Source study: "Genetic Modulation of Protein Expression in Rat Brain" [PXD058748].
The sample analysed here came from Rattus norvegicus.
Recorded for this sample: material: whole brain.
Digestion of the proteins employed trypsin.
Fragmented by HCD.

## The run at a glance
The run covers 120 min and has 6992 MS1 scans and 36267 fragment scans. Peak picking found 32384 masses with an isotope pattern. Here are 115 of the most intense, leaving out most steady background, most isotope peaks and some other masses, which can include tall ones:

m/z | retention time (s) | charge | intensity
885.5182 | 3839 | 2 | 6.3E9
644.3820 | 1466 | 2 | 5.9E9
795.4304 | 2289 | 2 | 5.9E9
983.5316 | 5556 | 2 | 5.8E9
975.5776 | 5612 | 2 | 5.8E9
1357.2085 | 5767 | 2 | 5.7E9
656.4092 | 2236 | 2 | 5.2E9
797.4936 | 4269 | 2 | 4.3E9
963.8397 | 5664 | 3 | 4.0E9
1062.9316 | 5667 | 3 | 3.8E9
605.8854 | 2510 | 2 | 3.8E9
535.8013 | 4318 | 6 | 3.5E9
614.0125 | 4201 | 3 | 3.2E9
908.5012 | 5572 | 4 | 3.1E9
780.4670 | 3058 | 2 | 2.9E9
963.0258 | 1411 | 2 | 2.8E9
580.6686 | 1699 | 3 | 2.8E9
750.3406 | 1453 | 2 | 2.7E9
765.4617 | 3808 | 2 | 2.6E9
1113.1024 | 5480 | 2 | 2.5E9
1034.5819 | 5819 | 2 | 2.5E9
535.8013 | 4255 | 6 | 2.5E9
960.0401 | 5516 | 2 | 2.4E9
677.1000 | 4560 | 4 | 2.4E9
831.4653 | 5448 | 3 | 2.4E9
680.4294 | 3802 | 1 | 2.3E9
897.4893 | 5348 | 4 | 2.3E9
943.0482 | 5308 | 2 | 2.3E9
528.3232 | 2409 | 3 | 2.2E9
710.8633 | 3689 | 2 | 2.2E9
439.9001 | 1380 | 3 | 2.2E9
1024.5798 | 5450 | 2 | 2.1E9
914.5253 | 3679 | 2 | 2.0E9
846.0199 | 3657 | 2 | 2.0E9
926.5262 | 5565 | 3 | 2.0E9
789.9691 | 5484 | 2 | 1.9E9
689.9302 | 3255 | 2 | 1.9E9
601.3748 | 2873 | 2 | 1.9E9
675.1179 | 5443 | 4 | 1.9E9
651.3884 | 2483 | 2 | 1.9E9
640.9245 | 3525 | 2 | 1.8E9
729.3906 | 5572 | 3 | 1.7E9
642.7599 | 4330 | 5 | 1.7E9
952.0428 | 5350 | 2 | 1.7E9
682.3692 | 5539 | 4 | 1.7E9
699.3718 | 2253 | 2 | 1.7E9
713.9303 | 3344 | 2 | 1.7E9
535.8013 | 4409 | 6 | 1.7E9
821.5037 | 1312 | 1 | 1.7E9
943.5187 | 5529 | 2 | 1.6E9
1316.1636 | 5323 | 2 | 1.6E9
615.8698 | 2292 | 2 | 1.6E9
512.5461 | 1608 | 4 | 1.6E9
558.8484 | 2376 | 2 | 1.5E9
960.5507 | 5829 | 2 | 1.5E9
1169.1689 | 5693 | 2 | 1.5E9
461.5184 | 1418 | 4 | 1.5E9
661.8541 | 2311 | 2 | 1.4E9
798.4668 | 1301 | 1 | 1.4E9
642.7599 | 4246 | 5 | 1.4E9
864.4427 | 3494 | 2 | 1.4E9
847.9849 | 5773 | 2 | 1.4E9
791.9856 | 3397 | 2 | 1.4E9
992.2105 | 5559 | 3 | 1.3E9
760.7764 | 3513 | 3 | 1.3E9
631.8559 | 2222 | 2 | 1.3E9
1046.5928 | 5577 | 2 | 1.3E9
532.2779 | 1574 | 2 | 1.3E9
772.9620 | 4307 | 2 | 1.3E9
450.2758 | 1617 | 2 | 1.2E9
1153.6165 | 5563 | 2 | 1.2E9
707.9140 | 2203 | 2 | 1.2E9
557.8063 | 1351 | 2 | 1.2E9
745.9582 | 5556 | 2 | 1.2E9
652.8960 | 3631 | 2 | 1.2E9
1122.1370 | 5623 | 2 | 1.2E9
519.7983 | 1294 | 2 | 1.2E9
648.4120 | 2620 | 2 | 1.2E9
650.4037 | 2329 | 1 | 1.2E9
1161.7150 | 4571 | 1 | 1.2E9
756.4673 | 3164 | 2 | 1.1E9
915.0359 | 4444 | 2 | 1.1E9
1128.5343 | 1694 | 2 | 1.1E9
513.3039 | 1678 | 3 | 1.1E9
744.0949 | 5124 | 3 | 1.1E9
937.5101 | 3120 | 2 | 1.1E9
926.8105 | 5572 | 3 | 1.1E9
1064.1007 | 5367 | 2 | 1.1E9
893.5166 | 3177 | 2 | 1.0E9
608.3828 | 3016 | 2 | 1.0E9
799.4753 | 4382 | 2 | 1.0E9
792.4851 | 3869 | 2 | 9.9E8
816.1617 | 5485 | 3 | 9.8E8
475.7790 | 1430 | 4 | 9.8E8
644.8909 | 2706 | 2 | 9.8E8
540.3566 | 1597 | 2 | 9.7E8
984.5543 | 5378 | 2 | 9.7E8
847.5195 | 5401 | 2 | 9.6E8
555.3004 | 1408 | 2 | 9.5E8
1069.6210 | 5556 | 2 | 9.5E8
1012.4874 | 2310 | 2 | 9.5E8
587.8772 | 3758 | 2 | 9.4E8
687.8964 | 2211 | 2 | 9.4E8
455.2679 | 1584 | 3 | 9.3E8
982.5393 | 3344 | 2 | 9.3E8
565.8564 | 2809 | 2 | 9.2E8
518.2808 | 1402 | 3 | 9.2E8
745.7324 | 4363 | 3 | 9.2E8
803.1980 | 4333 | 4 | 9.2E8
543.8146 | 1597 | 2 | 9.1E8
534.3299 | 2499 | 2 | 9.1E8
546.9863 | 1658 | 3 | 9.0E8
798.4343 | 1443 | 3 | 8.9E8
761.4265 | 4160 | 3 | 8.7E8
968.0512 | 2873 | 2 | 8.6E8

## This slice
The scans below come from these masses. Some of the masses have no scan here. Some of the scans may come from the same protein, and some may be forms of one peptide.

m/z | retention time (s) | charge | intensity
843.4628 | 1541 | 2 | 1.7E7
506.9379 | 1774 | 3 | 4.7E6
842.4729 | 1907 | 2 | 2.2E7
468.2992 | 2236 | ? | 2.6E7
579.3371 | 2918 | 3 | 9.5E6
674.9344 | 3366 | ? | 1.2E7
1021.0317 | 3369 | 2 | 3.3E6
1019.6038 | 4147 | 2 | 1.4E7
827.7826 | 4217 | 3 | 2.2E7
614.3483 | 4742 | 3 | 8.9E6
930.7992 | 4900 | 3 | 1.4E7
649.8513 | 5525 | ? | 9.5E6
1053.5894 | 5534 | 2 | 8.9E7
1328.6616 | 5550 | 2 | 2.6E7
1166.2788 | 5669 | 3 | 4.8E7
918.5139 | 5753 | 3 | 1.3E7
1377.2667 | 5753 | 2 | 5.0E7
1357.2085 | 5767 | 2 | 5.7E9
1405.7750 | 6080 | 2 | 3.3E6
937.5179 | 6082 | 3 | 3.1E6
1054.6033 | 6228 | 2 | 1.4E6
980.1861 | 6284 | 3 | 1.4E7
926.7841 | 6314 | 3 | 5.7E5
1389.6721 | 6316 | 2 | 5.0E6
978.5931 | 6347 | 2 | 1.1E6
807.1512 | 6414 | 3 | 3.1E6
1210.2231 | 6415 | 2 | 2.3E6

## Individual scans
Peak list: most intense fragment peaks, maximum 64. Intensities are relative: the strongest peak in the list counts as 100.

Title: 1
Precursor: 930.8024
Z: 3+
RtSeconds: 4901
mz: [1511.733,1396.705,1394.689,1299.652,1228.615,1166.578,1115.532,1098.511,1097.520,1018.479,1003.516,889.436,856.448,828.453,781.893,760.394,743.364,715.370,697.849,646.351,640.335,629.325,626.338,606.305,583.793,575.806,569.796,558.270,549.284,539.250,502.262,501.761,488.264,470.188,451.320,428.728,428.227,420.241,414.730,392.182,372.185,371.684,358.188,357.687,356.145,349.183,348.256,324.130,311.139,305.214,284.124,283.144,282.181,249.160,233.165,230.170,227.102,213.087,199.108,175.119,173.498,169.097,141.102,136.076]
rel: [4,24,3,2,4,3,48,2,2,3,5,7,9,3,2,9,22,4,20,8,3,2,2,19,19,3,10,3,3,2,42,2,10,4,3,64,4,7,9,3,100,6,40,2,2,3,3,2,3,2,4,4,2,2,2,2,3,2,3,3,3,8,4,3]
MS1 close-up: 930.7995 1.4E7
Fragment ions: 175.119 [y_1 +R]; 349.183 [y_3 +SS]; 646.351 [y_6 +PSL]; 760.394 [y_7 +N]; 889.436 [y_8 +E]; 1018.479 [y_9 +E]; 1115.532 [y_10 +P]; 558.270 [y_10^2]; 1228.615 [y_11 +I]; 1299.652 [y_12 +A]; 1396.705 [y_13 +P]; 1511.733 [y_14 +D]; 420.241 [b_1 +[+304.2071]-D]; 549.284 [b_2 +E]; 606.305 [b_3 +G]; 743.364 [b_4 +H]; 372.185 [b_4^2]; 856.448 [b_5 +L]; 428.728 [b_5^2]; 1003.516 [b_6 +F]; 502.262 [b_6^2]; 1166.578 [b_7 +Y]; 583.793 [b_7^2]; 640.335 [b_8^2 +I]; 1394.689 [b_9 +D]; 697.849 [b_9^2]; 781.893 [b_11^2 +PA]; 629.325 [y_6-17]; 1097.520 [y_10-18]; 1098.511 [y_10-17]; 715.370 [a_4]; 828.453 [a_5]; 141.102 [int PA-28]; 169.097 [int PA]; 199.108 [int PE-28]; 213.087 [int DP]; 227.102 [int PE]; 282.181 [int PAI]; 283.144 [int FY-28]; 284.124 [int DPA]; 311.139 [int FY]; 324.130 [int EGH]; 356.145 [int PEE]; 392.182 [int YID]; 470.188 [int PEEN]; 539.250 [int FYID]; 136.076 [imm(Y)]; 305.214 [intact tag]
Peptide: [+304.2071]-DEGHLFYIDPAIPEENPSLSSR, 99%

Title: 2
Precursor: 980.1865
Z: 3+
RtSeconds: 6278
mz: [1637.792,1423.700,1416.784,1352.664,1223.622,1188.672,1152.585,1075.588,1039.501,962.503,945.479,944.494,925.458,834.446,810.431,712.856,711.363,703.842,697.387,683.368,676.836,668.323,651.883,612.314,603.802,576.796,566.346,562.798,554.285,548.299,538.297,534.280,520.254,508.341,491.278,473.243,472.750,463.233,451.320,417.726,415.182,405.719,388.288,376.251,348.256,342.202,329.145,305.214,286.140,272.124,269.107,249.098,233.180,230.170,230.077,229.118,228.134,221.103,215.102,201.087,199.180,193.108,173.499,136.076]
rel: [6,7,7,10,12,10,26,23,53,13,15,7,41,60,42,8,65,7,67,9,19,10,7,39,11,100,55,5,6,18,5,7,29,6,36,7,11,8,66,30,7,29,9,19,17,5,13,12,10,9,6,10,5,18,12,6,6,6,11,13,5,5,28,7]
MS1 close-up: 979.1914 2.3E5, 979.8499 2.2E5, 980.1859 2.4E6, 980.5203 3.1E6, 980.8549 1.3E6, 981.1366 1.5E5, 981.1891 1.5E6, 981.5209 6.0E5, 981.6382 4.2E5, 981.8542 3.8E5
Fragment ions: 451.320 [y_1 +K[+304.2071]]; 566.346 [y_2 +D]; 697.387 [y_3 +M]; 834.446 [y_4 +H]; 417.726 [y_4^2]; 962.503 [y_5 +Q]; 1075.588 [y_6 +L]; 538.297 [y_6^2]; 1188.672 [y_7 +L]; 1416.784 [y_9 +DL]; 376.251 [b_1 +[+304.2071]-A]; 491.278 [b_2 +D]; 548.299 [b_3 +G]; 711.363 [b_4 +Y]; 810.431 [b_5 +V]; 925.458 [b_6 +D]; 1039.501 [b_7 +N]; 1152.585 [b_8 +L]; 1223.622 [b_9 +A]; 1352.664 [b_10 +E]; 1423.700 [b_11 +A]; 1637.792 [b_13 +VD]; 944.494 [y_5-18]; 945.479 [y_5-17]; 472.750 [y_5-18^2]; 473.243 [y_5-17^2]; 348.256 [a_1]; 683.368 [a_4]; 201.087 [int AE]; 215.102 [int VD]; 228.134 [int NL]; 229.118 [int DL]; 230.077 [int DN]; 269.107 [int HM]; 272.124 [int AEA]; 286.140 [int AVD]; 329.145 [int VDN]; 342.202 [int DLL]; 415.182 [int EAVD]; 136.076 [imm(Y)]; 305.214 [intact tag]
Peptide: [+304.2071]-ADGYVDNLAEAVDLLLQHMDK[+304.2071], 99%

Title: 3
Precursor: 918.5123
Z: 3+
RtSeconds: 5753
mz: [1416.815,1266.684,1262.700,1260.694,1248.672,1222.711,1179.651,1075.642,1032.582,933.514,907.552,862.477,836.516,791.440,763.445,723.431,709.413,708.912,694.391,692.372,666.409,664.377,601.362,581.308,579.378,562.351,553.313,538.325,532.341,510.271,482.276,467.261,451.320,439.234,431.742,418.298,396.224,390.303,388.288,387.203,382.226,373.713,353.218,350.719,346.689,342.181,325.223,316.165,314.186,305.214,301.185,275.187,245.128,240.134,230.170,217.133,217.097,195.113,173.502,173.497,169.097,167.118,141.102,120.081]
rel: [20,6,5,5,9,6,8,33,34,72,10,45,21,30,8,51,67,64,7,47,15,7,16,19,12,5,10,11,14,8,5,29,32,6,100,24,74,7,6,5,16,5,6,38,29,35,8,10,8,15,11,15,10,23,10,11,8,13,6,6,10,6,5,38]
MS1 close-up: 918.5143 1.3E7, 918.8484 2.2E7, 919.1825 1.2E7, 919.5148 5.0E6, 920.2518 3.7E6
Fragment ions: 451.320 [y_1 +K[+304.2071]]; 579.378 [y_2 +Q]; 666.409 [y_3 +S]; 723.431 [y_4 +G]; 836.516 [y_5 +I]; 907.552 [y_6 +A]; 1075.642 [y_8 +PA]; 538.325 [y_8^2]; 1222.711 [y_9 +F]; 1416.815 [y_11 +PP]; 708.912 [y_11^2]; 418.298 [b_1 +[+304.2071]-I]; 532.341 [b_2 +N]; 692.372 [b_3 +C[+57.0215]]; 791.440 [b_4 +V]; 862.477 [b_5 +A]; 933.514 [b_6 +A]; 1032.582 [b_7 +V]; 1179.651 [b_8 +F]; 1266.684 [b_9 +S]; 562.351 [y_2-17]; 353.218 [y_4-18^2]; 1248.672 [b_9-18]; 390.303 [a_1]; 664.377 [a_3]; 763.445 [a_4]; 141.102 [int AP-28]; 167.118 [int PP-28]; 169.097 [int AP]; 195.113 [int PP]; 217.133 [int PF-28]; 240.134 [int PAA]; 245.128 [int PF]; 316.165 [int FPA]; 342.181 [int PPF]; 387.203 [int FPAA]; 439.234 [int PPFP]; 510.271 [int PPFPA]; 581.308 [int PPFPAA]; 120.081 [imm(F)]; 305.214 [intact tag]; 709.413 [y_11^2 13C]
Peptide: [+304.2071]-INC[+57.0215]VAAVFSAPPFPAAIGSQK[+304.2071], 99%

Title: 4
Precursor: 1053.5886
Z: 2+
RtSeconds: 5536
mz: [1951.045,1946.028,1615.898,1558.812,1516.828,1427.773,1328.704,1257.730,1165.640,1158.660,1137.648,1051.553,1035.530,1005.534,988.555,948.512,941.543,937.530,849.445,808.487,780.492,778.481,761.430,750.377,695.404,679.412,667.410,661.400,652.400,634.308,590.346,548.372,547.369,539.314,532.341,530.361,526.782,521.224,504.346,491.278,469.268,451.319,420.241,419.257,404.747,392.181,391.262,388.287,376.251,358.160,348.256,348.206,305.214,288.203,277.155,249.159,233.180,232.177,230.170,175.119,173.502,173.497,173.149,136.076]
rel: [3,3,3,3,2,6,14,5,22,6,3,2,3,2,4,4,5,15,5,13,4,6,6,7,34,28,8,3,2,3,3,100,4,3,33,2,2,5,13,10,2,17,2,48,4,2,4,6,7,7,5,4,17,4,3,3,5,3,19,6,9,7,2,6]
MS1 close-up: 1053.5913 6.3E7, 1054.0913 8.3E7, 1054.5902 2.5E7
Fragment ions: 175.119 [y_1 +R]; 288.203 [y_2 +L]; 761.430 [y_7]; 988.555 [y_10 +GAV]; 1158.660 [y_12 +GI]; 1257.730 [y_13 +V]; 1516.828 [y_15 +C[+57.0215]V]; 1615.898 [y_16 +V]; 376.251 [b_1 +[+304.2071]-A]; 491.278 [b_2 +D]; 590.346 [b_3 +V]; 750.377 [b_4 +C[+57.0215]]; 849.445 [b_5 +V]; 948.512 [b_6 +V]; 1005.534 [b_7 +G]; 348.256 [a_1]; 305.214 [intact tag]
Peptide: [+304.2071]-ADVC[+57.0215]VVGIGAVPATGFLR, 90%
Probable second peptide in the scan: [+304.2071]-NIYLEDIYVMPK[+304.2071], charge 2, m/z 1053.59; its peaks: 451.319 [y_1]; 532.341 [b_2]; 548.372 [y_2]; 679.412 [y_3]; 695.404 [b_3]; 778.481 [y_4]; 808.487 [b_4]; 937.530 [b_5]; 941.543 [y_5]; 1165.640 [b_7]; 1328.704 [b_8]; 1427.773 [b_9]; 1558.812 [b_10]

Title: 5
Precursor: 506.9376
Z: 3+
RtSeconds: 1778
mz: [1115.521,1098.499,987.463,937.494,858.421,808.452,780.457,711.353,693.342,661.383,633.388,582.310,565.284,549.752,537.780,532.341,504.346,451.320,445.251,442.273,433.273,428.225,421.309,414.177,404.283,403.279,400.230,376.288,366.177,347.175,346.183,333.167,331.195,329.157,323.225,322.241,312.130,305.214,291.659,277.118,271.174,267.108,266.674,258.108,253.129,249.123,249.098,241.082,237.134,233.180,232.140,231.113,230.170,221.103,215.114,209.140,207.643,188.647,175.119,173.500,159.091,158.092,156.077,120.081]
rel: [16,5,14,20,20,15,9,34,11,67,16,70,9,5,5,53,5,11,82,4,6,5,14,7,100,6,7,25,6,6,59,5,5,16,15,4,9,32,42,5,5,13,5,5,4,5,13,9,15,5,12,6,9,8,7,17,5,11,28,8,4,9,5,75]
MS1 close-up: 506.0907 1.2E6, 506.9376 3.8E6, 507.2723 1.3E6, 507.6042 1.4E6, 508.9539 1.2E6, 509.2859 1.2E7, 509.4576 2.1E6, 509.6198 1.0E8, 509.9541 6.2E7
Fragment ions: 175.119 [y_1 +R]; 232.140 [y_2 +G]; 346.183 [y_3 +N]; 445.251 [y_4 +V]; 582.310 [y_5 +H]; 291.659 [y_5^2]; 711.353 [y_6 +E]; 858.421 [y_7 +F]; 987.463 [y_8 +E]; 1115.521 [y_9 +Q]; 404.283 [b_1 +[+304.2071]-V]; 532.341 [b_2 +Q]; 661.383 [b_3 +E]; 808.452 [b_4 +F]; 937.494 [b_5 +E]; 537.780 [b_6^2 +H]; 158.092 [y_1-17]; 215.114 [y_2-17]; 329.157 [y_3-17]; 428.225 [y_4-17]; 565.284 [y_5-17]; 693.342 [y_6-18]; 347.175 [y_6-18^2]; 1098.499 [y_9-17]; 549.752 [y_9-17^2]; 376.288 [a_1]; 504.346 [a_2]; 633.388 [a_3]; 780.457 [a_4]; 209.140 [int HV-28]; 237.134 [int HV]; 249.098 [int EH-18]; 249.123 [int EF-28]; 258.108 [int QE]; 267.108 [int EH]; 277.118 [int EF]; 366.177 [int EHV]; 414.177 [int FEH]; 120.081 [imm(F)]; 305.214 [intact tag]
Peptide: [+304.2071]-VQEFEHVNGR, 99%

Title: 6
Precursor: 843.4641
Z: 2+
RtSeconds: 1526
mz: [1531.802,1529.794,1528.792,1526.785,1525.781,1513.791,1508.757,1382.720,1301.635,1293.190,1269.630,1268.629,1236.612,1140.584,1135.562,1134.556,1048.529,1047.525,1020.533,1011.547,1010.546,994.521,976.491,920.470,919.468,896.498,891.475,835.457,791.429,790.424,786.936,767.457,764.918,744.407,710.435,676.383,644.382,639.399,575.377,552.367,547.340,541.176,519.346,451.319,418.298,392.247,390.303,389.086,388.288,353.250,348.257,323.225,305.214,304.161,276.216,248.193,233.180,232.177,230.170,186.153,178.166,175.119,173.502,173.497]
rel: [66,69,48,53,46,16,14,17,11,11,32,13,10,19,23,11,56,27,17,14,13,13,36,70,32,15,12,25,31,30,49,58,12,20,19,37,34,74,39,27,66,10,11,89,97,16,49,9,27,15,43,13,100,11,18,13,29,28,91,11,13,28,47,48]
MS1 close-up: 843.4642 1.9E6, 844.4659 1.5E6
Fragment ions: 451.319 [y_1 +K[+304.2071]]; 552.367 [y_2 +T]; 639.399 [y_3 +S]; 710.435 [y_4 +A]; 767.457 [y_5 +G]; 896.498 [y_6 +E]; 1010.546 [y_7 +N]; 1268.629 [y_9 +EE]; 418.298 [b_1 +[+304.2071]-L]; 547.340 [b_2 +E]; 676.383 [b_3 +E]; 790.424 [b_4 +N]; 919.468 [b_5 +E]; 976.491 [b_6 +G]; 1047.525 [b_7 +A]; 1134.556 [b_8 +S]; 390.303 [a_1]; 519.346 [a_2]; 891.475 [a_5]; 305.214 [intact tag]; 791.429 [b_4 13C]; 1011.547 [y_7 13C]
Peptide: [+304.2071]-LEENEGASTK[+304.2071], 99%

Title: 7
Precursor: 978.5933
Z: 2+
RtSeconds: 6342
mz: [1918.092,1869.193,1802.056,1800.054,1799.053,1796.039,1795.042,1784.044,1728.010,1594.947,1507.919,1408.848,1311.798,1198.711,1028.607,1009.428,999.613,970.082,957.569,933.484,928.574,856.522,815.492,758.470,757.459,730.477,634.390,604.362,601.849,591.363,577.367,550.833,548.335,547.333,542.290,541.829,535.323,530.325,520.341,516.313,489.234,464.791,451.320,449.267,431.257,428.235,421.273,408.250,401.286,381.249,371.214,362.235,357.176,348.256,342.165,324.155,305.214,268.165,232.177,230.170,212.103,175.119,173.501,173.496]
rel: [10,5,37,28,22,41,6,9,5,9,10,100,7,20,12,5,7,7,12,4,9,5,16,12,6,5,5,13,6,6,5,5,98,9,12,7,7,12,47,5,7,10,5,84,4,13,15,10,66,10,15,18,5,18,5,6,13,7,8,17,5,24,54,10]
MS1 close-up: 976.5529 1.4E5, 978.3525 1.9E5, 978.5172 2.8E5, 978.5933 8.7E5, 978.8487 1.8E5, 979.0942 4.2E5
Fragment ions: 175.119 [y_1 +R]; 401.286 [y_3 +LL]; 516.313 [y_4 +D]; 757.459 [y_6 +LQ]; 856.522 [y_7 +V]; 957.569 [y_8 +T]; 1028.607 [y_9 +A]; 1198.711 [y_11 +GL]; 1311.798 [y_12 +L]; 1408.848 [y_13 +P]; 1507.919 [y_14 +V]; 1594.947 [y_15 +S]; 362.235 [b_1 +[+304.2071]-G]; 449.267 [b_2 +S]; 548.335 [b_3 +V]; 758.470 [b_5 +PL]; 815.492 [b_6 +G]; 928.574 [b_7 +L]; 999.613 [b_8 +A]; 431.257 [b_2-18]; 530.325 [b_3-18]; 421.273 [a_2]; 520.341 [a_3]; 730.477 [a_5]; 970.082 [p-17^2]; 268.165 [int PLG]; 357.176 [int LQD]; 381.249 [int PLGL]; 305.214 [intact tag]
Peptide: [+304.2071]-GSVPLGLATVLQDLLR, 99%

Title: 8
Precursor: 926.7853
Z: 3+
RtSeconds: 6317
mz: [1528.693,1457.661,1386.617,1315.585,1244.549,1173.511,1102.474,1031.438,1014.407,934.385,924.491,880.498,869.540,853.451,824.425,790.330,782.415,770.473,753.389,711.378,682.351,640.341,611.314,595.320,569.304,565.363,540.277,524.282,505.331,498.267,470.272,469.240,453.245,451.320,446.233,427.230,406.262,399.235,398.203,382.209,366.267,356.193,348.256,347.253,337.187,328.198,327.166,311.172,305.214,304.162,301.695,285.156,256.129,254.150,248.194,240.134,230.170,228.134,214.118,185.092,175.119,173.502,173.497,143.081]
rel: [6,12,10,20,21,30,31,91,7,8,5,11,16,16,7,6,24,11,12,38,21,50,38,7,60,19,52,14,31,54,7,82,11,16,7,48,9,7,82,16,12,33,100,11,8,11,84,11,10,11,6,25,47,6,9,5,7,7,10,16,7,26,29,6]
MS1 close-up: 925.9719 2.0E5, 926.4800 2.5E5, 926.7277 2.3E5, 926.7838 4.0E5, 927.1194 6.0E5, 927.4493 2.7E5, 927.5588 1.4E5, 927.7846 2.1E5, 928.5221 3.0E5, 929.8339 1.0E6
Fragment ions: 175.119 [y_1 +R]; 304.162 [y_2 +E]; 790.330 [y_8]; 934.385 [y_10 +SG]; 1031.438 [y_11 +P]; 1102.474 [y_12 +A]; 1173.511 [y_13 +A]; 1244.549 [y_14 +A]; 1315.585 [y_15 +A]; 1386.617 [y_16 +A]; 1457.661 [y_17 +A]; 1528.693 [y_18 +A]; 185.092 [b_2 +[+42.0106]-AA]; 256.129 [b_3 +A]; 327.166 [b_4 +A]; 398.203 [b_5 +A]; 469.240 [b_6 +A]; 540.277 [b_7 +A]; 611.314 [b_8 +A]; 682.351 [b_9 +A]; 753.389 [b_10 +A]; 824.425 [b_11 +A]; 1014.407 [y_11-17]; 228.134 [a_3]; 143.081 [int AA]; 214.118 [int AAA]; 240.134 [int AAP]; 285.156 [int AAAA]; 311.172 [int AAAP]
Peptide: [+42.0106]-AAAAAAAAAAAAAAAAAAAAAAAAPSGGGGGEEER, 99%

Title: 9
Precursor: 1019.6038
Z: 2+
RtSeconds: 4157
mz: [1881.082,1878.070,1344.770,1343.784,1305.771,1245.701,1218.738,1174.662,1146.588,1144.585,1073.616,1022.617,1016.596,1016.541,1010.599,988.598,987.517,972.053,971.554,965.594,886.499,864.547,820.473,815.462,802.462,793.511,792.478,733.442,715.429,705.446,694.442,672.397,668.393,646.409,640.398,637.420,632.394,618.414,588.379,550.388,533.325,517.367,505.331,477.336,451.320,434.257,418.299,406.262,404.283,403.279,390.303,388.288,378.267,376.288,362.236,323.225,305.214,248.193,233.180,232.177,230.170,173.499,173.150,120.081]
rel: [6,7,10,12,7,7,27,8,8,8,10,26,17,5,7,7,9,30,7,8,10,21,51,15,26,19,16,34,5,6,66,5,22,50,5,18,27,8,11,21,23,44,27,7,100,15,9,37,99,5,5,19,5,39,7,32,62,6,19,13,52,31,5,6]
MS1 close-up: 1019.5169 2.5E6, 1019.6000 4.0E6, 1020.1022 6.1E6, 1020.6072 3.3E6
Fragment ions: 451.320 [y_1 +K[+304.2071]]; 550.388 [y_2 +V]; 637.420 [y_3 +S]; 694.442 [y_4 +G]; 793.511 [y_5 +V]; 864.547 [y_6 +A]; 965.594 [y_7 +T]; 1022.617 [y_8 +G]; 1218.738 [y_10 +PV]; 1305.771 [y_11 +S]; 404.283 [b_1 +[+304.2071]-V]; 517.367 [b_2 +L]; 646.409 [b_3 +E]; 733.442 [b_4 +S]; 820.473 [b_5 +S]; 1016.596 [b_7 +PV]; 1073.616 [b_8 +G]; 1174.662 [b_9 +T]; 1245.701 [b_10 +A]; 1344.770 [b_11 +V]; 715.429 [b_4-18]; 802.462 [b_5-18]; 376.288 [a_1]; 618.414 [a_3]; 705.446 [a_4]; 792.478 [a_5]; 988.598 [a_7]; 1010.599 [p-18^2]; 305.214 [intact tag]
Peptide: [+304.2071]-VLESSPVGTAVGSVK[+304.2071], 99%

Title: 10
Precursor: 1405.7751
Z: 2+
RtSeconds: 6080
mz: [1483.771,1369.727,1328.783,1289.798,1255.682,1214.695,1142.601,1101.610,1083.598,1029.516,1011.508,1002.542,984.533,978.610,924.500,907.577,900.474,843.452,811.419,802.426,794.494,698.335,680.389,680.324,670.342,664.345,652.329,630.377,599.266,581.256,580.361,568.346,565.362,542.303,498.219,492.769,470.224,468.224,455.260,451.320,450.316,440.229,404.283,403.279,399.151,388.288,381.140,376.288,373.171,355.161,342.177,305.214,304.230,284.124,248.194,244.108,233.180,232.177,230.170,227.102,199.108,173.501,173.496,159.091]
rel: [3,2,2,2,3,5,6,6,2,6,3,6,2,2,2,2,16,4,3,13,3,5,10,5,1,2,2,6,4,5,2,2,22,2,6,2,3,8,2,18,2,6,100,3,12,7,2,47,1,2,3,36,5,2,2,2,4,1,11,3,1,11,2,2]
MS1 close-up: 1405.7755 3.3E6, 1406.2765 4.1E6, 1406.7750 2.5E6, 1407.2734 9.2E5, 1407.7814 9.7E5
Fragment ions: 451.320 [y_1 +K[+304.2071]]; 565.362 [y_2 +N]; 680.389 [y_3 +D]; 843.452 [y_4 +Y]; 900.474 [y_5 +G]; 1029.516 [y_6 +E]; 1142.601 [y_7 +L]; 1255.682 [y_8 +L]; 1369.727 [y_9 +N]; 1483.771 [y_10 +N]; 404.283 [b_1 +[+304.2071]-V]; 630.377 [b_3 +PE]; 802.426 [b_5 +GD]; 1002.542 [b_7 +VT]; 1101.610 [b_8 +V]; 1214.695 [b_9 +I]; 1011.508 [y_6-18]; 984.533 [b_7-18]; 1083.598 [b_8-18]; 376.288 [a_1]; 199.108 [int PE-28]; 227.102 [int PE]; 284.124 [int PEG]; 342.177 [int LNN]; 373.171 [int GDVT]; 399.151 [int PEGD]; 455.260 [int ILNN]; 498.219 [int PEGDV]; 599.266 [int PEGDVT]; 305.214 [intact tag]
Peptide: [+304.2071]-VPEGDVTVILNNLLEGYDNK[+304.2071], 99%

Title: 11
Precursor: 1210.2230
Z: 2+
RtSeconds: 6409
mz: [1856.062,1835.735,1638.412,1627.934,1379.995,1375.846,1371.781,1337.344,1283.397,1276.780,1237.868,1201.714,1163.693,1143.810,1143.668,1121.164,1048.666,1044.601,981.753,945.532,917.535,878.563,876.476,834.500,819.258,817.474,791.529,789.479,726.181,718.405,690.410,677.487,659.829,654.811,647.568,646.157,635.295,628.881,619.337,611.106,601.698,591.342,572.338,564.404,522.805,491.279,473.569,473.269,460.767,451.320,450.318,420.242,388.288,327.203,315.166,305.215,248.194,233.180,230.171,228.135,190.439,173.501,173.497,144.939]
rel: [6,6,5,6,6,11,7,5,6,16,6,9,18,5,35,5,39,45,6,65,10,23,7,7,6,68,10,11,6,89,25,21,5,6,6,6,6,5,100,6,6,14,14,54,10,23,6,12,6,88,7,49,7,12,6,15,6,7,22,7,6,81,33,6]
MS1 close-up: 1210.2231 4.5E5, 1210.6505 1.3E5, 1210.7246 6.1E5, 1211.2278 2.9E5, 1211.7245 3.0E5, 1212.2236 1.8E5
Fragment ions: 451.320 [y_1 +K[+304.2071]]; 564.404 [y_2 +L]; 677.487 [y_3 +I]; 791.529 [y_4 +N]; 878.563 [y_5 +S]; 1048.666 [y_7 +GL]; 1163.693 [y_8 +D]; 1276.780 [y_9 +L]; 1375.846 [y_10 +V]; 420.242 [b_1 +[+304.2071]-D]; 491.279 [b_2 +A]; 619.337 [b_3 +Q]; 718.405 [b_4 +V]; 817.474 [b_5 +V]; 945.532 [b_6 +Q]; 1044.601 [b_7 +V]; 1143.668 [b_8 +V]; 1371.781 [b_10 +LD]; 473.269 [b_2-18]; 591.342 [a_3]; 690.410 [a_4]; 789.479 [a_5]; 917.535 [a_6]; 1201.714 [p-17^2]; 228.135 [int QV]; 315.166 [int LSN]; 327.203 [int QVV]; 305.215 [intact tag]
Peptide: [+304.2071]-DAQVVQVVLDGLSNILK[+304.2071], 99%

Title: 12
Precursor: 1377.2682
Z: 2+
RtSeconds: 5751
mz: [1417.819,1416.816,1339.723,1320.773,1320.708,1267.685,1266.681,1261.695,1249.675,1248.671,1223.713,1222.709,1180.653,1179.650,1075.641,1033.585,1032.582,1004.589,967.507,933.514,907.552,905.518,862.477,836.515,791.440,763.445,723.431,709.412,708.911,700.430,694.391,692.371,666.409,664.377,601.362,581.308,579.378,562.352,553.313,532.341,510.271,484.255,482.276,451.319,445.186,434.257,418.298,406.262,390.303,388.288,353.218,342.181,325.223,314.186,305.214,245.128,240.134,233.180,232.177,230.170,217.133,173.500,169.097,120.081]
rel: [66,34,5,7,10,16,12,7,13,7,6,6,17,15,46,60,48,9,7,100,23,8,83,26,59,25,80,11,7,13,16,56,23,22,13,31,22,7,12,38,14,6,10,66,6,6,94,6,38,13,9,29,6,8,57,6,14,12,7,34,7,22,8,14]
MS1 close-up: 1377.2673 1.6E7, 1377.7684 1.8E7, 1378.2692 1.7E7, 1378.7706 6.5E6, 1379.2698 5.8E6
Same neutral mass as scan 3, at another charge and at about the same time. Shared peaks include scan 3's y_3, y_4, y_5, y_6, y_8, y_9, y_11 and y_11^2.
Fragment ions: 451.319 [y_1 +K[+304.2071]]; 579.378 [y_2 +Q]; 666.409 [y_3 +S]; 723.431 [y_4 +G]; 836.515 [y_5 +I]; 907.552 [y_6 +A]; 1075.641 [y_8 +PA]; 1222.709 [y_9 +F]; 1416.816 [y_11 +PP]; 708.911 [y_11^2]; 418.298 [b_1 +[+304.2071]-I]; 532.341 [b_2 +N]; 692.371 [b_3 +C[+57.0215]]; 791.440 [b_4 +V]; 862.477 [b_5 +A]; 933.514 [b_6 +A]; 1032.582 [b_7 +V]; 1179.650 [b_8 +F]; 1266.681 [b_9 +S]; 562.352 [y_2-17]; 1248.671 [b_9-18]; 390.303 [a_1]; 664.377 [a_3]; 763.445 [a_4]; 905.518 [a_6]; 1004.589 [a_7]; 169.097 [int AP]; 217.133 [int PF-28]; 240.134 [int PAA]; 245.128 [int PF]; 342.181 [int PPF]; 353.218 [int PAAI]; 445.186 [int NC[+57.0215]VA]; 484.255 [int PFPAA]; 510.271 [int PPFPA]; 581.308 [int PPFPAA]; 120.081 [imm(F)]; 305.214 [intact tag]; 709.412 [y_11^2 13C]; 1033.585 [b_7 13C]; 1180.653 [b_8 13C]; 1223.713 [y_9 13C]; 1267.685 [b_9 13C]
Peptide: [+304.2071]-INC[+57.0215]VAAVFSAPPFPAAIGSQK[+304.2071], 99%

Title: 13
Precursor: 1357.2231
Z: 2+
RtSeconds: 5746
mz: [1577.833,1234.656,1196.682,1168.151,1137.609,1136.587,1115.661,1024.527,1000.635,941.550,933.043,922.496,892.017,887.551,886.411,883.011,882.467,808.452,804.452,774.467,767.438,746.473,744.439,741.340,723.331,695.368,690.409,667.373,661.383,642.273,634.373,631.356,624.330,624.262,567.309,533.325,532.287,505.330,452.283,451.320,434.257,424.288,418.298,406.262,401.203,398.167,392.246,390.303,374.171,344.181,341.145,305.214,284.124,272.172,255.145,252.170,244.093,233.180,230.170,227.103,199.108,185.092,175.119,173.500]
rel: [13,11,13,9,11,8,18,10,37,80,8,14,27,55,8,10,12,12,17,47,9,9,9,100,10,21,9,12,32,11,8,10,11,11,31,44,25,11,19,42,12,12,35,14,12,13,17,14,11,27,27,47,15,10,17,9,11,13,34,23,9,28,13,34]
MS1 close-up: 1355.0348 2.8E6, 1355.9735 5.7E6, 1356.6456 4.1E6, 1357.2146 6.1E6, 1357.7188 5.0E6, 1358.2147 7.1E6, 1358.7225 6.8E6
Fragment ions: 344.181 [y_3 +PEV]; 401.203 [y_4 +G]; 741.340 [y_8]; 418.298 [b_1 +[+304.2071]-L]; 533.325 [b_2 +D]; 661.383 [b_3 +Q]; 774.467 [b_4 +I]; 887.551 [b_5 +L]; 1000.635 [b_6 +L]; 723.331 [y_8-18]; 390.303 [a_1]; 505.330 [a_2]; 746.473 [a_4]; 244.093 [int GGE]; 284.124 [int EGP]; 341.145 [int PGGE]; 398.167 [int PGGEG]; 305.214 [intact tag]
Peptide: [+304.2071]-LDQILLNGNNITM[+15.9949]LVPGGEGPEV, 90%
Probable second peptide in the scan: [+304.2071]-FDGALNVDLTEFQTNLVPYPR, charge 2, m/z 1357.21; its peaks: 175.119 [y_1]; 272.172 [y_2]; 532.287 [y_4]; 567.309 [b_2]; 624.330 [b_3]; 631.356 [y_5]; 695.368 [b_4]; 744.439 [y_6]; 808.452 [b_5]; 922.496 [b_6]; 1136.587 [b_8]; 1234.656 [y_10]; 1577.833 [y_13]

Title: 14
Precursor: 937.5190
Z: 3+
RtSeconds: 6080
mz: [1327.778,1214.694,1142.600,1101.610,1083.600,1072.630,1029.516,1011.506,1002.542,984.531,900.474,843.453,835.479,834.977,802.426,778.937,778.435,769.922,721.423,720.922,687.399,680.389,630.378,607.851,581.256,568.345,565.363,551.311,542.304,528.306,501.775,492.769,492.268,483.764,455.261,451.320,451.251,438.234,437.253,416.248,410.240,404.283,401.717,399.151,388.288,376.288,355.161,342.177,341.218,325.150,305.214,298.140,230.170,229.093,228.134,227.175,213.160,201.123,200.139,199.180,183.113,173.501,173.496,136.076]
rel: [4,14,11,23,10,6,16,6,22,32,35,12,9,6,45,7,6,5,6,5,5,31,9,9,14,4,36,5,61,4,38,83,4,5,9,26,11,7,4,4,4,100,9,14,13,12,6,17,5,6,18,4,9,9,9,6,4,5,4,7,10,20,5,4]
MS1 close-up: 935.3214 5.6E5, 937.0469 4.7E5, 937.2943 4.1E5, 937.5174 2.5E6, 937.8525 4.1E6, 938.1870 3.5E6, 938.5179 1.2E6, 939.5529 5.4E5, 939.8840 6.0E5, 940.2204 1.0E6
The same neutral mass as scan 10, at another charge and at about the same time. The peaks in common include that scan's b_9, y_1, y_2, y_3, y_4, y_5, y_6 and y_7.
Fragment ions: 451.320 [y_1 +K[+304.2071]]; 565.363 [y_2 +N]; 680.389 [y_3 +D]; 843.453 [y_4 +Y]; 900.474 [y_5 +G]; 1029.516 [y_6 +E]; 1142.600 [y_7 +L]; 404.283 [b_1 +[+304.2071]-V]; 630.378 [b_3 +PE]; 687.399 [b_4 +G]; 802.426 [b_5 +D]; 1002.542 [b_7 +VT]; 1101.610 [b_8 +V]; 1214.694 [b_9 +I]; 1327.778 [b_10 +L]; 1011.506 [y_6-18]; 984.531 [b_7-18]; 1083.600 [b_8-18]; 376.288 [a_1]; 183.113 [int VT-18]; 199.180 [int IL-28]; 200.139 [int LN-28]; 201.123 [int VT]; 213.160 [int VI]; 227.175 [int IL]; 228.134 [int LN]; 229.093 [int NN]; 341.218 [int ILN]; 342.177 [int LNN]; 399.151 [int PEGD]; 455.261 [int ILNN]; 136.076 [imm(Y)]; 305.214 [intact tag]
Peptide: [+304.2071]-VPEGDVTVILNNLLEGYDNK[+304.2071], 99%

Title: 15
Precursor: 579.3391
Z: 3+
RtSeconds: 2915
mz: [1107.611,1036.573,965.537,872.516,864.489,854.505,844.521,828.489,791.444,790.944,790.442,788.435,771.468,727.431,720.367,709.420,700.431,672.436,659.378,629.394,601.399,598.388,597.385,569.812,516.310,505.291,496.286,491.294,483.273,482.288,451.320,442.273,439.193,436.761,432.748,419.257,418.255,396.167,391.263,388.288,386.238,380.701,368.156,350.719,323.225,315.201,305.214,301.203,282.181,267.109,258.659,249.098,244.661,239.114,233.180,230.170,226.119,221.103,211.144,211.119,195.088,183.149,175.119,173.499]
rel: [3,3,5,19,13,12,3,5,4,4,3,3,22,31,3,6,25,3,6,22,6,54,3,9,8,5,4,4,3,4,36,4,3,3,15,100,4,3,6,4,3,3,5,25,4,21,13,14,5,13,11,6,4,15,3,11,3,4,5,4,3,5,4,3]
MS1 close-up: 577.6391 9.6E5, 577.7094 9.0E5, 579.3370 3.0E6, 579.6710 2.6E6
Fragment ions: 451.320 [y_1 +K[+304.2071]]; 598.388 [y_2 +F]; 727.431 [y_3 +E]; 864.489 [y_4 +H]; 432.748 [y_4^2]; 965.537 [y_5 +T]; 483.273 [y_5^2]; 1036.573 [y_6 +A]; 1107.611 [y_7 +A]; 659.378 [y_9^2 +PL]; 419.257 [b_1 +[+304.2071]-N]; 516.310 [b_2 +P]; 629.394 [b_3 +L]; 700.431 [b_4 +A]; 771.468 [b_5 +A]; 872.516 [b_6 +T]; 505.291 [b_7^2 +H]; 569.812 [b_8^2 +E]; 709.420 [y_3-18]; 854.505 [b_6-18]; 496.286 [b_7-18^2]; 391.263 [a_1]; 601.399 [a_3]; 672.436 [a_4]; 844.521 [a_6]; 183.149 [int PL-28]; 211.119 [int TH-28]; 211.144 [int PL]; 221.103 [int TH-18]; 239.114 [int TH]; 249.098 [int HE-18]; 267.109 [int HE]; 282.181 [int PLA]; 368.156 [int THE]; 439.193 [int ATHE]; 305.214 [intact tag]
Peptide: [+304.2071]-NPLAATHEFK[+304.2071], 99%

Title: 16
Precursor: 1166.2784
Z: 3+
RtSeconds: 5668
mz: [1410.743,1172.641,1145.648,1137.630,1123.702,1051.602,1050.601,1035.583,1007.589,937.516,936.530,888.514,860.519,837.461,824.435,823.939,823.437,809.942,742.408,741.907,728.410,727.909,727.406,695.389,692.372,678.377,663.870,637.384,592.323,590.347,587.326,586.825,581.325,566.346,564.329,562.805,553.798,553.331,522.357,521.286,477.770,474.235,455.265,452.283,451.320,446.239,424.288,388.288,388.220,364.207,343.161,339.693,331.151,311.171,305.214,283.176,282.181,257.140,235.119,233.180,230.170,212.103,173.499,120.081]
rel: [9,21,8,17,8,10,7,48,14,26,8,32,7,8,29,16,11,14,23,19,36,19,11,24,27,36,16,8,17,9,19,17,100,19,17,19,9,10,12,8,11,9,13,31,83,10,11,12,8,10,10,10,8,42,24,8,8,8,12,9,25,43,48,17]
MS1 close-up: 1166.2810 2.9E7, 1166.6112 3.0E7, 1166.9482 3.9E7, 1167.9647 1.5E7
Fragment ions: 451.320 [y_1 +K[+304.2071]]; 566.346 [y_2 +D]; 695.389 [y_3 +E]; 824.435 [y_4 +E]; 937.516 [y_5 +L]; 1050.601 [y_6 +I]; 1137.630 [y_7 +S]; 1410.743 [y_9 +C[+57.0215]L]; 452.283 [b_1 +[+304.2071]-F]; 581.325 [b_2 +E]; 678.377 [b_3 +P]; 888.514 [b_5 +PL]; 1035.583 [b_6 +F]; 1172.641 [b_7 +H]; 586.825 [b_7^2]; 692.372 [b_9^2 +PN]; 741.907 [b_10^2 +V]; 823.437 [b_11^2 +Y]; 424.288 [a_1]; 553.331 [a_2]; 860.519 [a_5]; 1007.589 [a_6]; 212.103 [int PN]; 235.119 [int HP]; 311.171 [int PNV]; 343.161 [int PSGT]; 455.265 [int PPLF]; 474.235 [int PNVY]; 592.323 [int PPLFH]; 120.081 [imm(F)]; 305.214 [intact tag]; 587.326 [b_7^2 13C]; 742.408 [b_10^2 13C]; 823.939 [b_11^2 13C]
Peptide: [+304.2071]-FEPPLFHPNVYPSGTVC[+57.0215]LSILEEDK[+304.2071], 99%

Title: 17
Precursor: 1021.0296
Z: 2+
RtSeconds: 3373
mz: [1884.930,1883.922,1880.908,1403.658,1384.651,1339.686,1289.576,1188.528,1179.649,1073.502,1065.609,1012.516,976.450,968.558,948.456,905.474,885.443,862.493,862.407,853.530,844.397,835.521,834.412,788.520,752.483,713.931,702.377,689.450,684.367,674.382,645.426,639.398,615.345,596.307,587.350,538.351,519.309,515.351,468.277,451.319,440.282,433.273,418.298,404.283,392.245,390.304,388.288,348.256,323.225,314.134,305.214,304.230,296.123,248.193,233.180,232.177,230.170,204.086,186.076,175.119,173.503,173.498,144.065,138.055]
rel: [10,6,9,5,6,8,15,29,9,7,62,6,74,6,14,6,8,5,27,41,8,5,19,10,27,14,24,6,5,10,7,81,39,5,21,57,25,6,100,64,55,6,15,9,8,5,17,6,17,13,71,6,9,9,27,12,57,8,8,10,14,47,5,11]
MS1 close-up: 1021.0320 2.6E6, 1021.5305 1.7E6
Fragment ions: 451.319 [y_1 +K[+304.2071]]; 538.351 [y_2 +S]; 639.398 [y_3 +T]; 752.483 [y_4 +I]; 853.530 [y_5 +T]; 968.558 [y_6 +D]; 1065.609 [y_7 +P]; 1179.649 [y_8 +N]; 1339.686 [y_9 +C[+57.0215]]; 468.277 [b_1 +[+304.2071]-Y]; 615.345 [b_2 +F]; 702.377 [b_3 +S]; 862.407 [b_4 +C[+57.0215]]; 976.450 [b_5 +N]; 1073.502 [b_6 +P]; 1188.528 [b_7 +D]; 1289.576 [b_8 +T]; 835.521 [y_5-18]; 684.367 [b_3-18]; 844.397 [b_4-18]; 1384.651 [b_9-18]; 440.282 [a_1]; 587.350 [a_2]; 674.382 [a_3]; 834.412 [a_4]; 948.456 [a_5]; 1012.516 [p-17^2]; 296.123 [int PDT-18]; 314.134 [int PDT]; 305.214 [intact tag]
Peptide: [+304.2071]-YFSC[+57.0215]NPDTITSK[+304.2071], 99%

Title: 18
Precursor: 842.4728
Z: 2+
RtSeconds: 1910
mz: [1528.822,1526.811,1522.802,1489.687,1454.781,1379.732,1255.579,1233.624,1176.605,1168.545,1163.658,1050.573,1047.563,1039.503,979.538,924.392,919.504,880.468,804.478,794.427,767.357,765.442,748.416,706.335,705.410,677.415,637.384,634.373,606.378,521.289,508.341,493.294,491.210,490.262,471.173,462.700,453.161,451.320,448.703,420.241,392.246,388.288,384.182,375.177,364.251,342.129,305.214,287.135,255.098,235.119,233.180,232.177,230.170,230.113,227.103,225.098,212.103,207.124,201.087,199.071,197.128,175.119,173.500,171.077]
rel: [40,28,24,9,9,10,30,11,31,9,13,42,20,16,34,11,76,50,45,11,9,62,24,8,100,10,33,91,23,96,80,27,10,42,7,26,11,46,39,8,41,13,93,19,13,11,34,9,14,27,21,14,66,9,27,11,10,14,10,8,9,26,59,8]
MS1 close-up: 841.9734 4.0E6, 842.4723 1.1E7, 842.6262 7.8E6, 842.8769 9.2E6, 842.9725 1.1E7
Fragment ions: 451.320 [y_1 +K[+304.2071]]; 508.341 [y_2 +G]; 637.384 [y_3 +E]; 765.442 [y_4 +Q]; 880.468 [y_5 +D]; 979.538 [y_6 +V]; 1050.573 [y_7 +A]; 1163.658 [y_8 +I]; 392.246 [b_1 +[+304.2071]-S]; 521.289 [b_2 +E]; 634.373 [b_3 +I]; 705.410 [b_4 +A]; 804.478 [b_5 +V]; 919.504 [b_6 +D]; 1047.563 [b_7 +Q]; 1176.605 [b_8 +E]; 1233.624 [b_9 +G]; 748.416 [y_4-17]; 364.251 [a_1]; 493.294 [a_2]; 606.378 [a_3]; 677.415 [a_4]; 305.214 [intact tag]
Peptide: [+304.2071]-SEIAVDQEGK[+304.2071], 99%

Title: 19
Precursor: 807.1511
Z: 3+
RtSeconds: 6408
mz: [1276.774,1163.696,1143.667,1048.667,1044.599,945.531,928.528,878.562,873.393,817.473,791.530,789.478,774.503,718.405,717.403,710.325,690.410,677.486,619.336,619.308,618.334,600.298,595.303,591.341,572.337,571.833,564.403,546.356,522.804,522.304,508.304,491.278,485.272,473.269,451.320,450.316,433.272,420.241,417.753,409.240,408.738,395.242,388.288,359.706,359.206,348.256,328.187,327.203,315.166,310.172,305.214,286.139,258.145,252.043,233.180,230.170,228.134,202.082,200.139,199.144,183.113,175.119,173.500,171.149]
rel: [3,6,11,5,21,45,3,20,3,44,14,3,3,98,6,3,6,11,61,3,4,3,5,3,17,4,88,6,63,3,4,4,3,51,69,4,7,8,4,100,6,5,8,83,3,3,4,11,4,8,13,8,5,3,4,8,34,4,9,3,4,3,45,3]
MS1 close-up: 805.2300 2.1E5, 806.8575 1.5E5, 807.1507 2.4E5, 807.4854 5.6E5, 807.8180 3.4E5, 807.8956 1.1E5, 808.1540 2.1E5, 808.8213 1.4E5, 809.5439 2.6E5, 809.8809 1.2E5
Same neutral mass as scan 11, at another charge and at about the same time. Shared peaks include scan 11's y_1, y_2, y_3, y_4, y_5, y_7, y_8 and y_9.
Fragment ions: 451.320 [y_1 +K[+304.2071]]; 564.403 [y_2 +L]; 677.486 [y_3 +I]; 791.530 [y_4 +N]; 878.562 [y_5 +S]; 1048.667 [y_7 +GL]; 1163.696 [y_8 +D]; 1276.774 [y_9 +L]; 420.241 [b_1 +[+304.2071]-D]; 491.278 [b_2 +A]; 619.336 [b_3 +Q]; 718.405 [b_4 +V]; 817.473 [b_5 +V]; 945.531 [b_6 +Q]; 1044.599 [b_7 +V]; 1143.667 [b_8 +V]; 774.503 [y_4-17]; 473.269 [b_2-18]; 591.341 [a_3]; 690.410 [a_4]; 789.478 [a_5]; 171.149 [int VV-28]; 199.144 [int VV]; 200.139 [int QV-28]; 202.082 [int SN]; 228.134 [int QV]; 258.145 [int GLS]; 286.139 [int LDG]; 315.166 [int LSN]; 327.203 [int QVV]; 328.187 [int VLD]; 305.214 [intact tag]
Peptide: [+304.2071]-DAQVVQVVLDGLSNILK[+304.2071], 99%

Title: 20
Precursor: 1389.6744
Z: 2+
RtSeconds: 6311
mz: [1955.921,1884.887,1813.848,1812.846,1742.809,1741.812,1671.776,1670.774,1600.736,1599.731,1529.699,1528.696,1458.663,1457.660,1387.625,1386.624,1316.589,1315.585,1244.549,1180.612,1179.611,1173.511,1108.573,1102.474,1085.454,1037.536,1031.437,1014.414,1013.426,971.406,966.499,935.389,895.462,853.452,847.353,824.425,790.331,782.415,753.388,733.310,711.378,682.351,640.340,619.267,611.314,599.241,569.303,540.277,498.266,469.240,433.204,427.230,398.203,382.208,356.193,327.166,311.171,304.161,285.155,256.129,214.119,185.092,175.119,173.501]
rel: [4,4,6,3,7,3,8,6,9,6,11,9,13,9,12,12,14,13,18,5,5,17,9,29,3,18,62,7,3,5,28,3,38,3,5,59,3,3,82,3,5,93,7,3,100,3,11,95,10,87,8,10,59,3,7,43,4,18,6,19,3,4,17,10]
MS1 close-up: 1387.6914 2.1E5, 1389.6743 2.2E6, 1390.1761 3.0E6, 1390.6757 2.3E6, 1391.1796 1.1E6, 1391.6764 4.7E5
The same neutral mass as scan 8, in a different charge state and at about the same time. The peaks in common include that scan's y_11, y_12, y_13, y_14, y_15, y_16, y_17 and y_18.
Fragment ions: 175.119 [y_1 +R]; 304.161 [y_2 +E]; 433.204 [y_3 +E]; 619.267 [y_5 +GE]; 733.310 [y_7 +GG]; 790.331 [y_8 +G]; 847.353 [y_9 +G]; 1031.437 [y_11 +PS]; 1102.474 [y_12 +A]; 1173.511 [y_13 +A]; 1244.549 [y_14 +A]; 1315.585 [y_15 +A]; 1386.624 [y_16 +A]; 1457.660 [y_17 +A]; 1528.696 [y_18 +A]; 1599.731 [y_19 +A]; 1670.774 [y_20 +A]; 1741.812 [y_21 +A]; 1812.846 [y_22 +A]; 185.092 [b_2 +[+42.0106]-AA]; 256.129 [b_3 +A]; 327.166 [b_4 +A]; 398.203 [b_5 +A]; 469.240 [b_6 +A]; 540.277 [b_7 +A]; 611.314 [b_8 +A]; 682.351 [b_9 +A]; 753.388 [b_10 +A]; 824.425 [b_11 +A]; 895.462 [b_12 +A]; 966.499 [b_13 +A]; 1037.536 [b_14 +A]; 1108.573 [b_15 +A]; 1179.611 [b_16 +A]; 1013.426 [y_11-18]; 1014.414 [y_11-17]; 1085.454 [y_12-17]; 214.119 [int AAA]; 285.155 [int AAAA]; 311.171 [int AAAP]; 1180.612 [b_16 13C]; 1316.589 [y_15 13C]; 1387.625 [y_16 13C]; 1458.663 [y_17 13C]; 1529.699 [y_18 13C]; 1600.736 [y_19 13C]; 1671.776 [y_20 13C]; 1813.848 [y_22 13C]
Peptide: [+42.0106]-AAAAAAAAAAAAAAAAAAAAAAAAPSGGGGGEEER, 99%

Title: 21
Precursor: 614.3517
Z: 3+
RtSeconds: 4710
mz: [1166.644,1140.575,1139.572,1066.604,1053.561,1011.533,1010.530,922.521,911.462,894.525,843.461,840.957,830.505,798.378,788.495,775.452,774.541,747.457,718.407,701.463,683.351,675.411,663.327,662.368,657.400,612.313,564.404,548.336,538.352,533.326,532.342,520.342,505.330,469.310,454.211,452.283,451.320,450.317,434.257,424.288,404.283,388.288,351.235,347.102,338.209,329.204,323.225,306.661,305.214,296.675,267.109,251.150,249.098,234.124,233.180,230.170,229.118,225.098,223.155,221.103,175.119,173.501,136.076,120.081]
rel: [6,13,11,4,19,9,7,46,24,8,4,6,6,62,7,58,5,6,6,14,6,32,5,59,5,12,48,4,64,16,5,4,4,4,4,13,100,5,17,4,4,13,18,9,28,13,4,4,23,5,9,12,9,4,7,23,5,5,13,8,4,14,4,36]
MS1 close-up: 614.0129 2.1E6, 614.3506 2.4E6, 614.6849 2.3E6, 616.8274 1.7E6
Fragment ions: 451.320 [y_1 +K[+304.2071]]; 538.352 [y_2 +S]; 675.411 [y_3 +H]; 338.209 [y_3^2]; 788.495 [y_4 +L]; 1066.604 [y_6 +FM]; 434.257 [b_1 +[+304.2071]-E]; 533.326 [b_2 +V]; 662.368 [b_3 +E]; 775.452 [b_4 +L]; 922.521 [b_5 +F]; 1053.561 [b_6 +M]; 1166.644 [b_7 +L]; 520.342 [y_2-18]; 657.400 [y_3-18]; 329.204 [y_3-18^2]; 505.330 [a_2]; 747.457 [a_4]; 894.525 [a_5]; 223.155 [int LH-28]; 225.098 [int HS]; 229.118 [int VE]; 251.150 [int LH]; 120.081 [imm(F)]; 305.214 [intact tag]
Peptide: [+304.2071]-EVELFMLHSK[+304.2071], 99%
Probable second peptide in the scan: [+304.2071]-FC[+57.0215]ADLVEHLK[+304.2071], charge 3, m/z 614.01; its peaks: 564.404 [y_2]; 612.313 [b_2]; 683.351 [b_3]; 701.463 [y_3]; 798.378 [b_4]; 830.505 [y_4]; 911.462 [b_5]; 1010.530 [b_6]; 1139.572 [b_7]

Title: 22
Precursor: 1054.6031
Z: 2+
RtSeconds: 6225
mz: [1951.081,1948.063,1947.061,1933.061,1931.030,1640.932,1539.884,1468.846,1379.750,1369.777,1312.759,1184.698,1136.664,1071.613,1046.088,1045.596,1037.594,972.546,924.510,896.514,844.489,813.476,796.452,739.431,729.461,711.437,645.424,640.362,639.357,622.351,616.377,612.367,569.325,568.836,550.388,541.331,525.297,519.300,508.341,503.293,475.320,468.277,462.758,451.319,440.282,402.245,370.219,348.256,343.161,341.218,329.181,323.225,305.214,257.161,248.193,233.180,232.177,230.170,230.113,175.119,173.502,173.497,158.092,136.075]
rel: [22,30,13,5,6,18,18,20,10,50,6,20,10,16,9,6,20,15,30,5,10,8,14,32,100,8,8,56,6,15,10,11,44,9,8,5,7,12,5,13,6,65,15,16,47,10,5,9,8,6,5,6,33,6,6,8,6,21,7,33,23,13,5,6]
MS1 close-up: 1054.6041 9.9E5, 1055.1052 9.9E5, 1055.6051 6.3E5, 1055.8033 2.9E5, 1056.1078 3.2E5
Fragment ions: 175.119 [y_1 +R]; 402.245 [y_3 +QV]; 503.293 [y_4 +T]; 616.377 [y_5 +L]; 729.461 [y_6 +L]; 844.489 [y_7 +D]; 972.546 [y_8 +Q]; 1071.613 [y_9 +V]; 1184.698 [y_10 +L]; 1312.759 [y_11 +Q]; 1369.777 [y_12 +G]; 1468.846 [y_13 +V]; 1539.884 [y_14 +A]; 1640.932 [y_15 +T]; 468.277 [b_1 +[+304.2071]-Y]; 569.325 [b_2 +T]; 640.362 [b_3 +A]; 739.431 [b_4 +V]; 796.452 [b_5 +G]; 924.510 [b_6 +Q]; 1037.594 [b_7 +L]; 1136.664 [b_8 +V]; 1379.750 [b_10 +QD]; 158.092 [y_1-17]; 257.161 [y_2-17]; 622.351 [b_3-18]; 440.282 [a_1]; 541.331 [a_2]; 612.367 [a_3]; 711.437 [a_4]; 896.514 [a_6]; 1045.596 [p-18^2]; 1046.088 [p-17^2]; 230.113 [int TQ]; 329.181 [int TQV]; 341.218 [int QLV]; 343.161 [int VQD]; 136.075 [imm(Y)]; 305.214 [intact tag]
Peptide: [+304.2071]-YTAVGQLVQDLLTQVR, 99%

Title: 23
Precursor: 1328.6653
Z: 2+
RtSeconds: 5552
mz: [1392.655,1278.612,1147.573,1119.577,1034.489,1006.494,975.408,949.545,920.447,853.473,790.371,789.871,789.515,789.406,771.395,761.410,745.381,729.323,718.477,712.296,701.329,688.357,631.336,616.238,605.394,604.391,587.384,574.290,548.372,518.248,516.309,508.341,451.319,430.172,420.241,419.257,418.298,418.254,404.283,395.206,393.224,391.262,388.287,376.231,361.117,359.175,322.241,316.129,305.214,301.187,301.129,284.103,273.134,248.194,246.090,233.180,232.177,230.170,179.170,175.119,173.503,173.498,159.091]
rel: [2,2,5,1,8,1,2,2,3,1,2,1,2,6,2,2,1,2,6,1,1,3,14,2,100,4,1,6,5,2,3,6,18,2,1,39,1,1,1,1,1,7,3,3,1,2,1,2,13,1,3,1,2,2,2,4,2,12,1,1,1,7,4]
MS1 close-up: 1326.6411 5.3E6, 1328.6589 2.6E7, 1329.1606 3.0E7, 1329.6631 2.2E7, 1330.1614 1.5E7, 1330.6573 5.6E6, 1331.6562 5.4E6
Fragment ions: 451.319 [y_1 +K[+304.2071]]; 508.341 [y_2 +G]; 605.394 [y_3 +P]; 718.477 [y_4 +I]; 789.515 [y_5 +A]; 949.545 [y_6 +C[+57.0215]]; 419.257 [b_1 +[+304.2071]-N]; 516.309 [b_2 +P]; 631.336 [b_3 +D]; 688.357 [b_4 +G]; 789.406 [b_5 +T]; 920.447 [b_6 +M]; 1034.489 [b_7 +N]; 1147.573 [b_8 +L]; 1278.612 [b_9 +M]; 1392.655 [b_10 +N]; 587.384 [y_3-18]; 771.395 [b_5-18]; 391.262 [a_1]; 761.410 [a_5]; 1006.494 [a_7]; 1119.577 [a_8]; 246.090 [int MN]; 273.134 [int NW-28]; 301.129 [int NW]; 316.129 [int WE]; 359.175 [int MNL]; 361.117 [int EC[+57.0215]A]; 430.172 [int NWE]; 616.238 [int PDGTMN]; 159.091 [imm(W)]; 305.214 [intact tag]
Peptide: [+304.2071]-NPDGTMNLMNWEC[+57.0215]AIPGK[+304.2071], 99%

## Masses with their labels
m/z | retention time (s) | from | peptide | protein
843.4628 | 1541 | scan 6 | [+304.2071]-LEENEGASTK[+304.2071] | Uba2
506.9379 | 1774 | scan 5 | [+304.2071]-VQEFEHVNGR | Chd4
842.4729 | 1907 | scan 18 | [+304.2071]-SEIAVDQEGK[+304.2071] | Rin1
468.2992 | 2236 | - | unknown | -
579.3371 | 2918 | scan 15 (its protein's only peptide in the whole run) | [+304.2071]-NPLAATHEFK[+304.2071] | Zc3h7b (rests on one peptide)
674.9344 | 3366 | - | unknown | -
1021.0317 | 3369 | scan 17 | [+304.2071]-YFSC[+57.0215]NPDTITSK[+304.2071] | Psd3
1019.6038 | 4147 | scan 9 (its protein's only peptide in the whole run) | [+304.2071]-VLESSPVGTAVGSVK[+304.2071] | Cdh10 (rests on one peptide)
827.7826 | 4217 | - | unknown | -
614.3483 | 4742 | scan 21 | [+304.2071]-EVELFMLHSK[+304.2071] | Aifm3
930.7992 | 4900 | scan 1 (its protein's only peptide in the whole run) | [+304.2071]-DEGHLFYIDPAIPEENPSLSSR | Dagla (rests on one peptide)
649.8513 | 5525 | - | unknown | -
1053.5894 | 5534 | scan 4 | [+304.2071]-ADVC[+57.0215]VVGIGAVPATGFLR | Aifm3
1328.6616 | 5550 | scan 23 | [+304.2071]-NPDGTMNLMNWEC[+57.0215]AIPGK[+304.2071] | Ube2i
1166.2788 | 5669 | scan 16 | [+304.2071]-FEPPLFHPNVYPSGTVC[+57.0215]LSILEEDK[+304.2071] | Ube2i
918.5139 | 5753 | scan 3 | [+304.2071]-INC[+57.0215]VAAVFSAPPFPAAIGSQK[+304.2071] | Psd3
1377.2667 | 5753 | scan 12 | [+304.2071]-INC[+57.0215]VAAVFSAPPFPAAIGSQK[+304.2071] | Psd3
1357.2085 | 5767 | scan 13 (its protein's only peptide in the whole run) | [+304.2071]-LDQILLNGNNITM[+15.9949]LVPGGEGPEV | Lsm5 (rests on one peptide)
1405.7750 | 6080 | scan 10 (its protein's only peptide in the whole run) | [+304.2071]-VPEGDVTVILNNLLEGYDNK[+304.2071] | Gabrg2 (rests on one peptide)
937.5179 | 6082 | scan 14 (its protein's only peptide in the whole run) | [+304.2071]-VPEGDVTVILNNLLEGYDNK[+304.2071] | Gabrg2 (rests on one peptide)
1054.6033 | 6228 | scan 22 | [+304.2071]-YTAVGQLVQDLLTQVR | Rin1
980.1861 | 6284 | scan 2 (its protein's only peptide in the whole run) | [+304.2071]-ADGYVDNLAEAVDLLLQHMDK[+304.2071] | Lhpp (rests on one peptide)
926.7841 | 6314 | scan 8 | [+42.0106]-AAAAAAAAAAAAAAAAAAAAAAAAPSGGGGGEEER | Mecp2
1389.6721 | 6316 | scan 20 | [+42.0106]-AAAAAAAAAAAAAAAAAAAAAAAAPSGGGGGEEER | Mecp2
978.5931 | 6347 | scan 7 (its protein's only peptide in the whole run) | [+304.2071]-GSVPLGLATVLQDLLR | Chmp7 (rests on one peptide)
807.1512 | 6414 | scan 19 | [+304.2071]-DAQVVQVVLDGLSNILK[+304.2071] | Kpna4
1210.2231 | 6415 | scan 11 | [+304.2071]-DAQVVQVVLDGLSNILK[+304.2071] | Kpna4

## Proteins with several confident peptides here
- Scans 3, 12 and 17: 2 peptides of Pleckstrin and Sec7 domain containing 3 (Psd3, A0A8I5Y8H6). These scans cover residues 912-923 and 1141-1161 of its 1296 residues.
- Scans 4 and 21: 2 peptides of Apoptosis-inducing factor 3 (Aifm3, D3ZF03). These scans cover residues 419-436 and 583-592 of its 604 residues.
- Scans 16 and 23: 2 peptides of SUMO-conjugating enzyme UBC9 (Ube2i, P63281). These scans cover residues 31-48 and 77-101 of its 158 residues.
- Scans 18 and 22: 2 peptides of Ras and Rab interactor 1 (Rin1, P97680). These scans cover residues 376-391 and 742-751 of its 774 residues.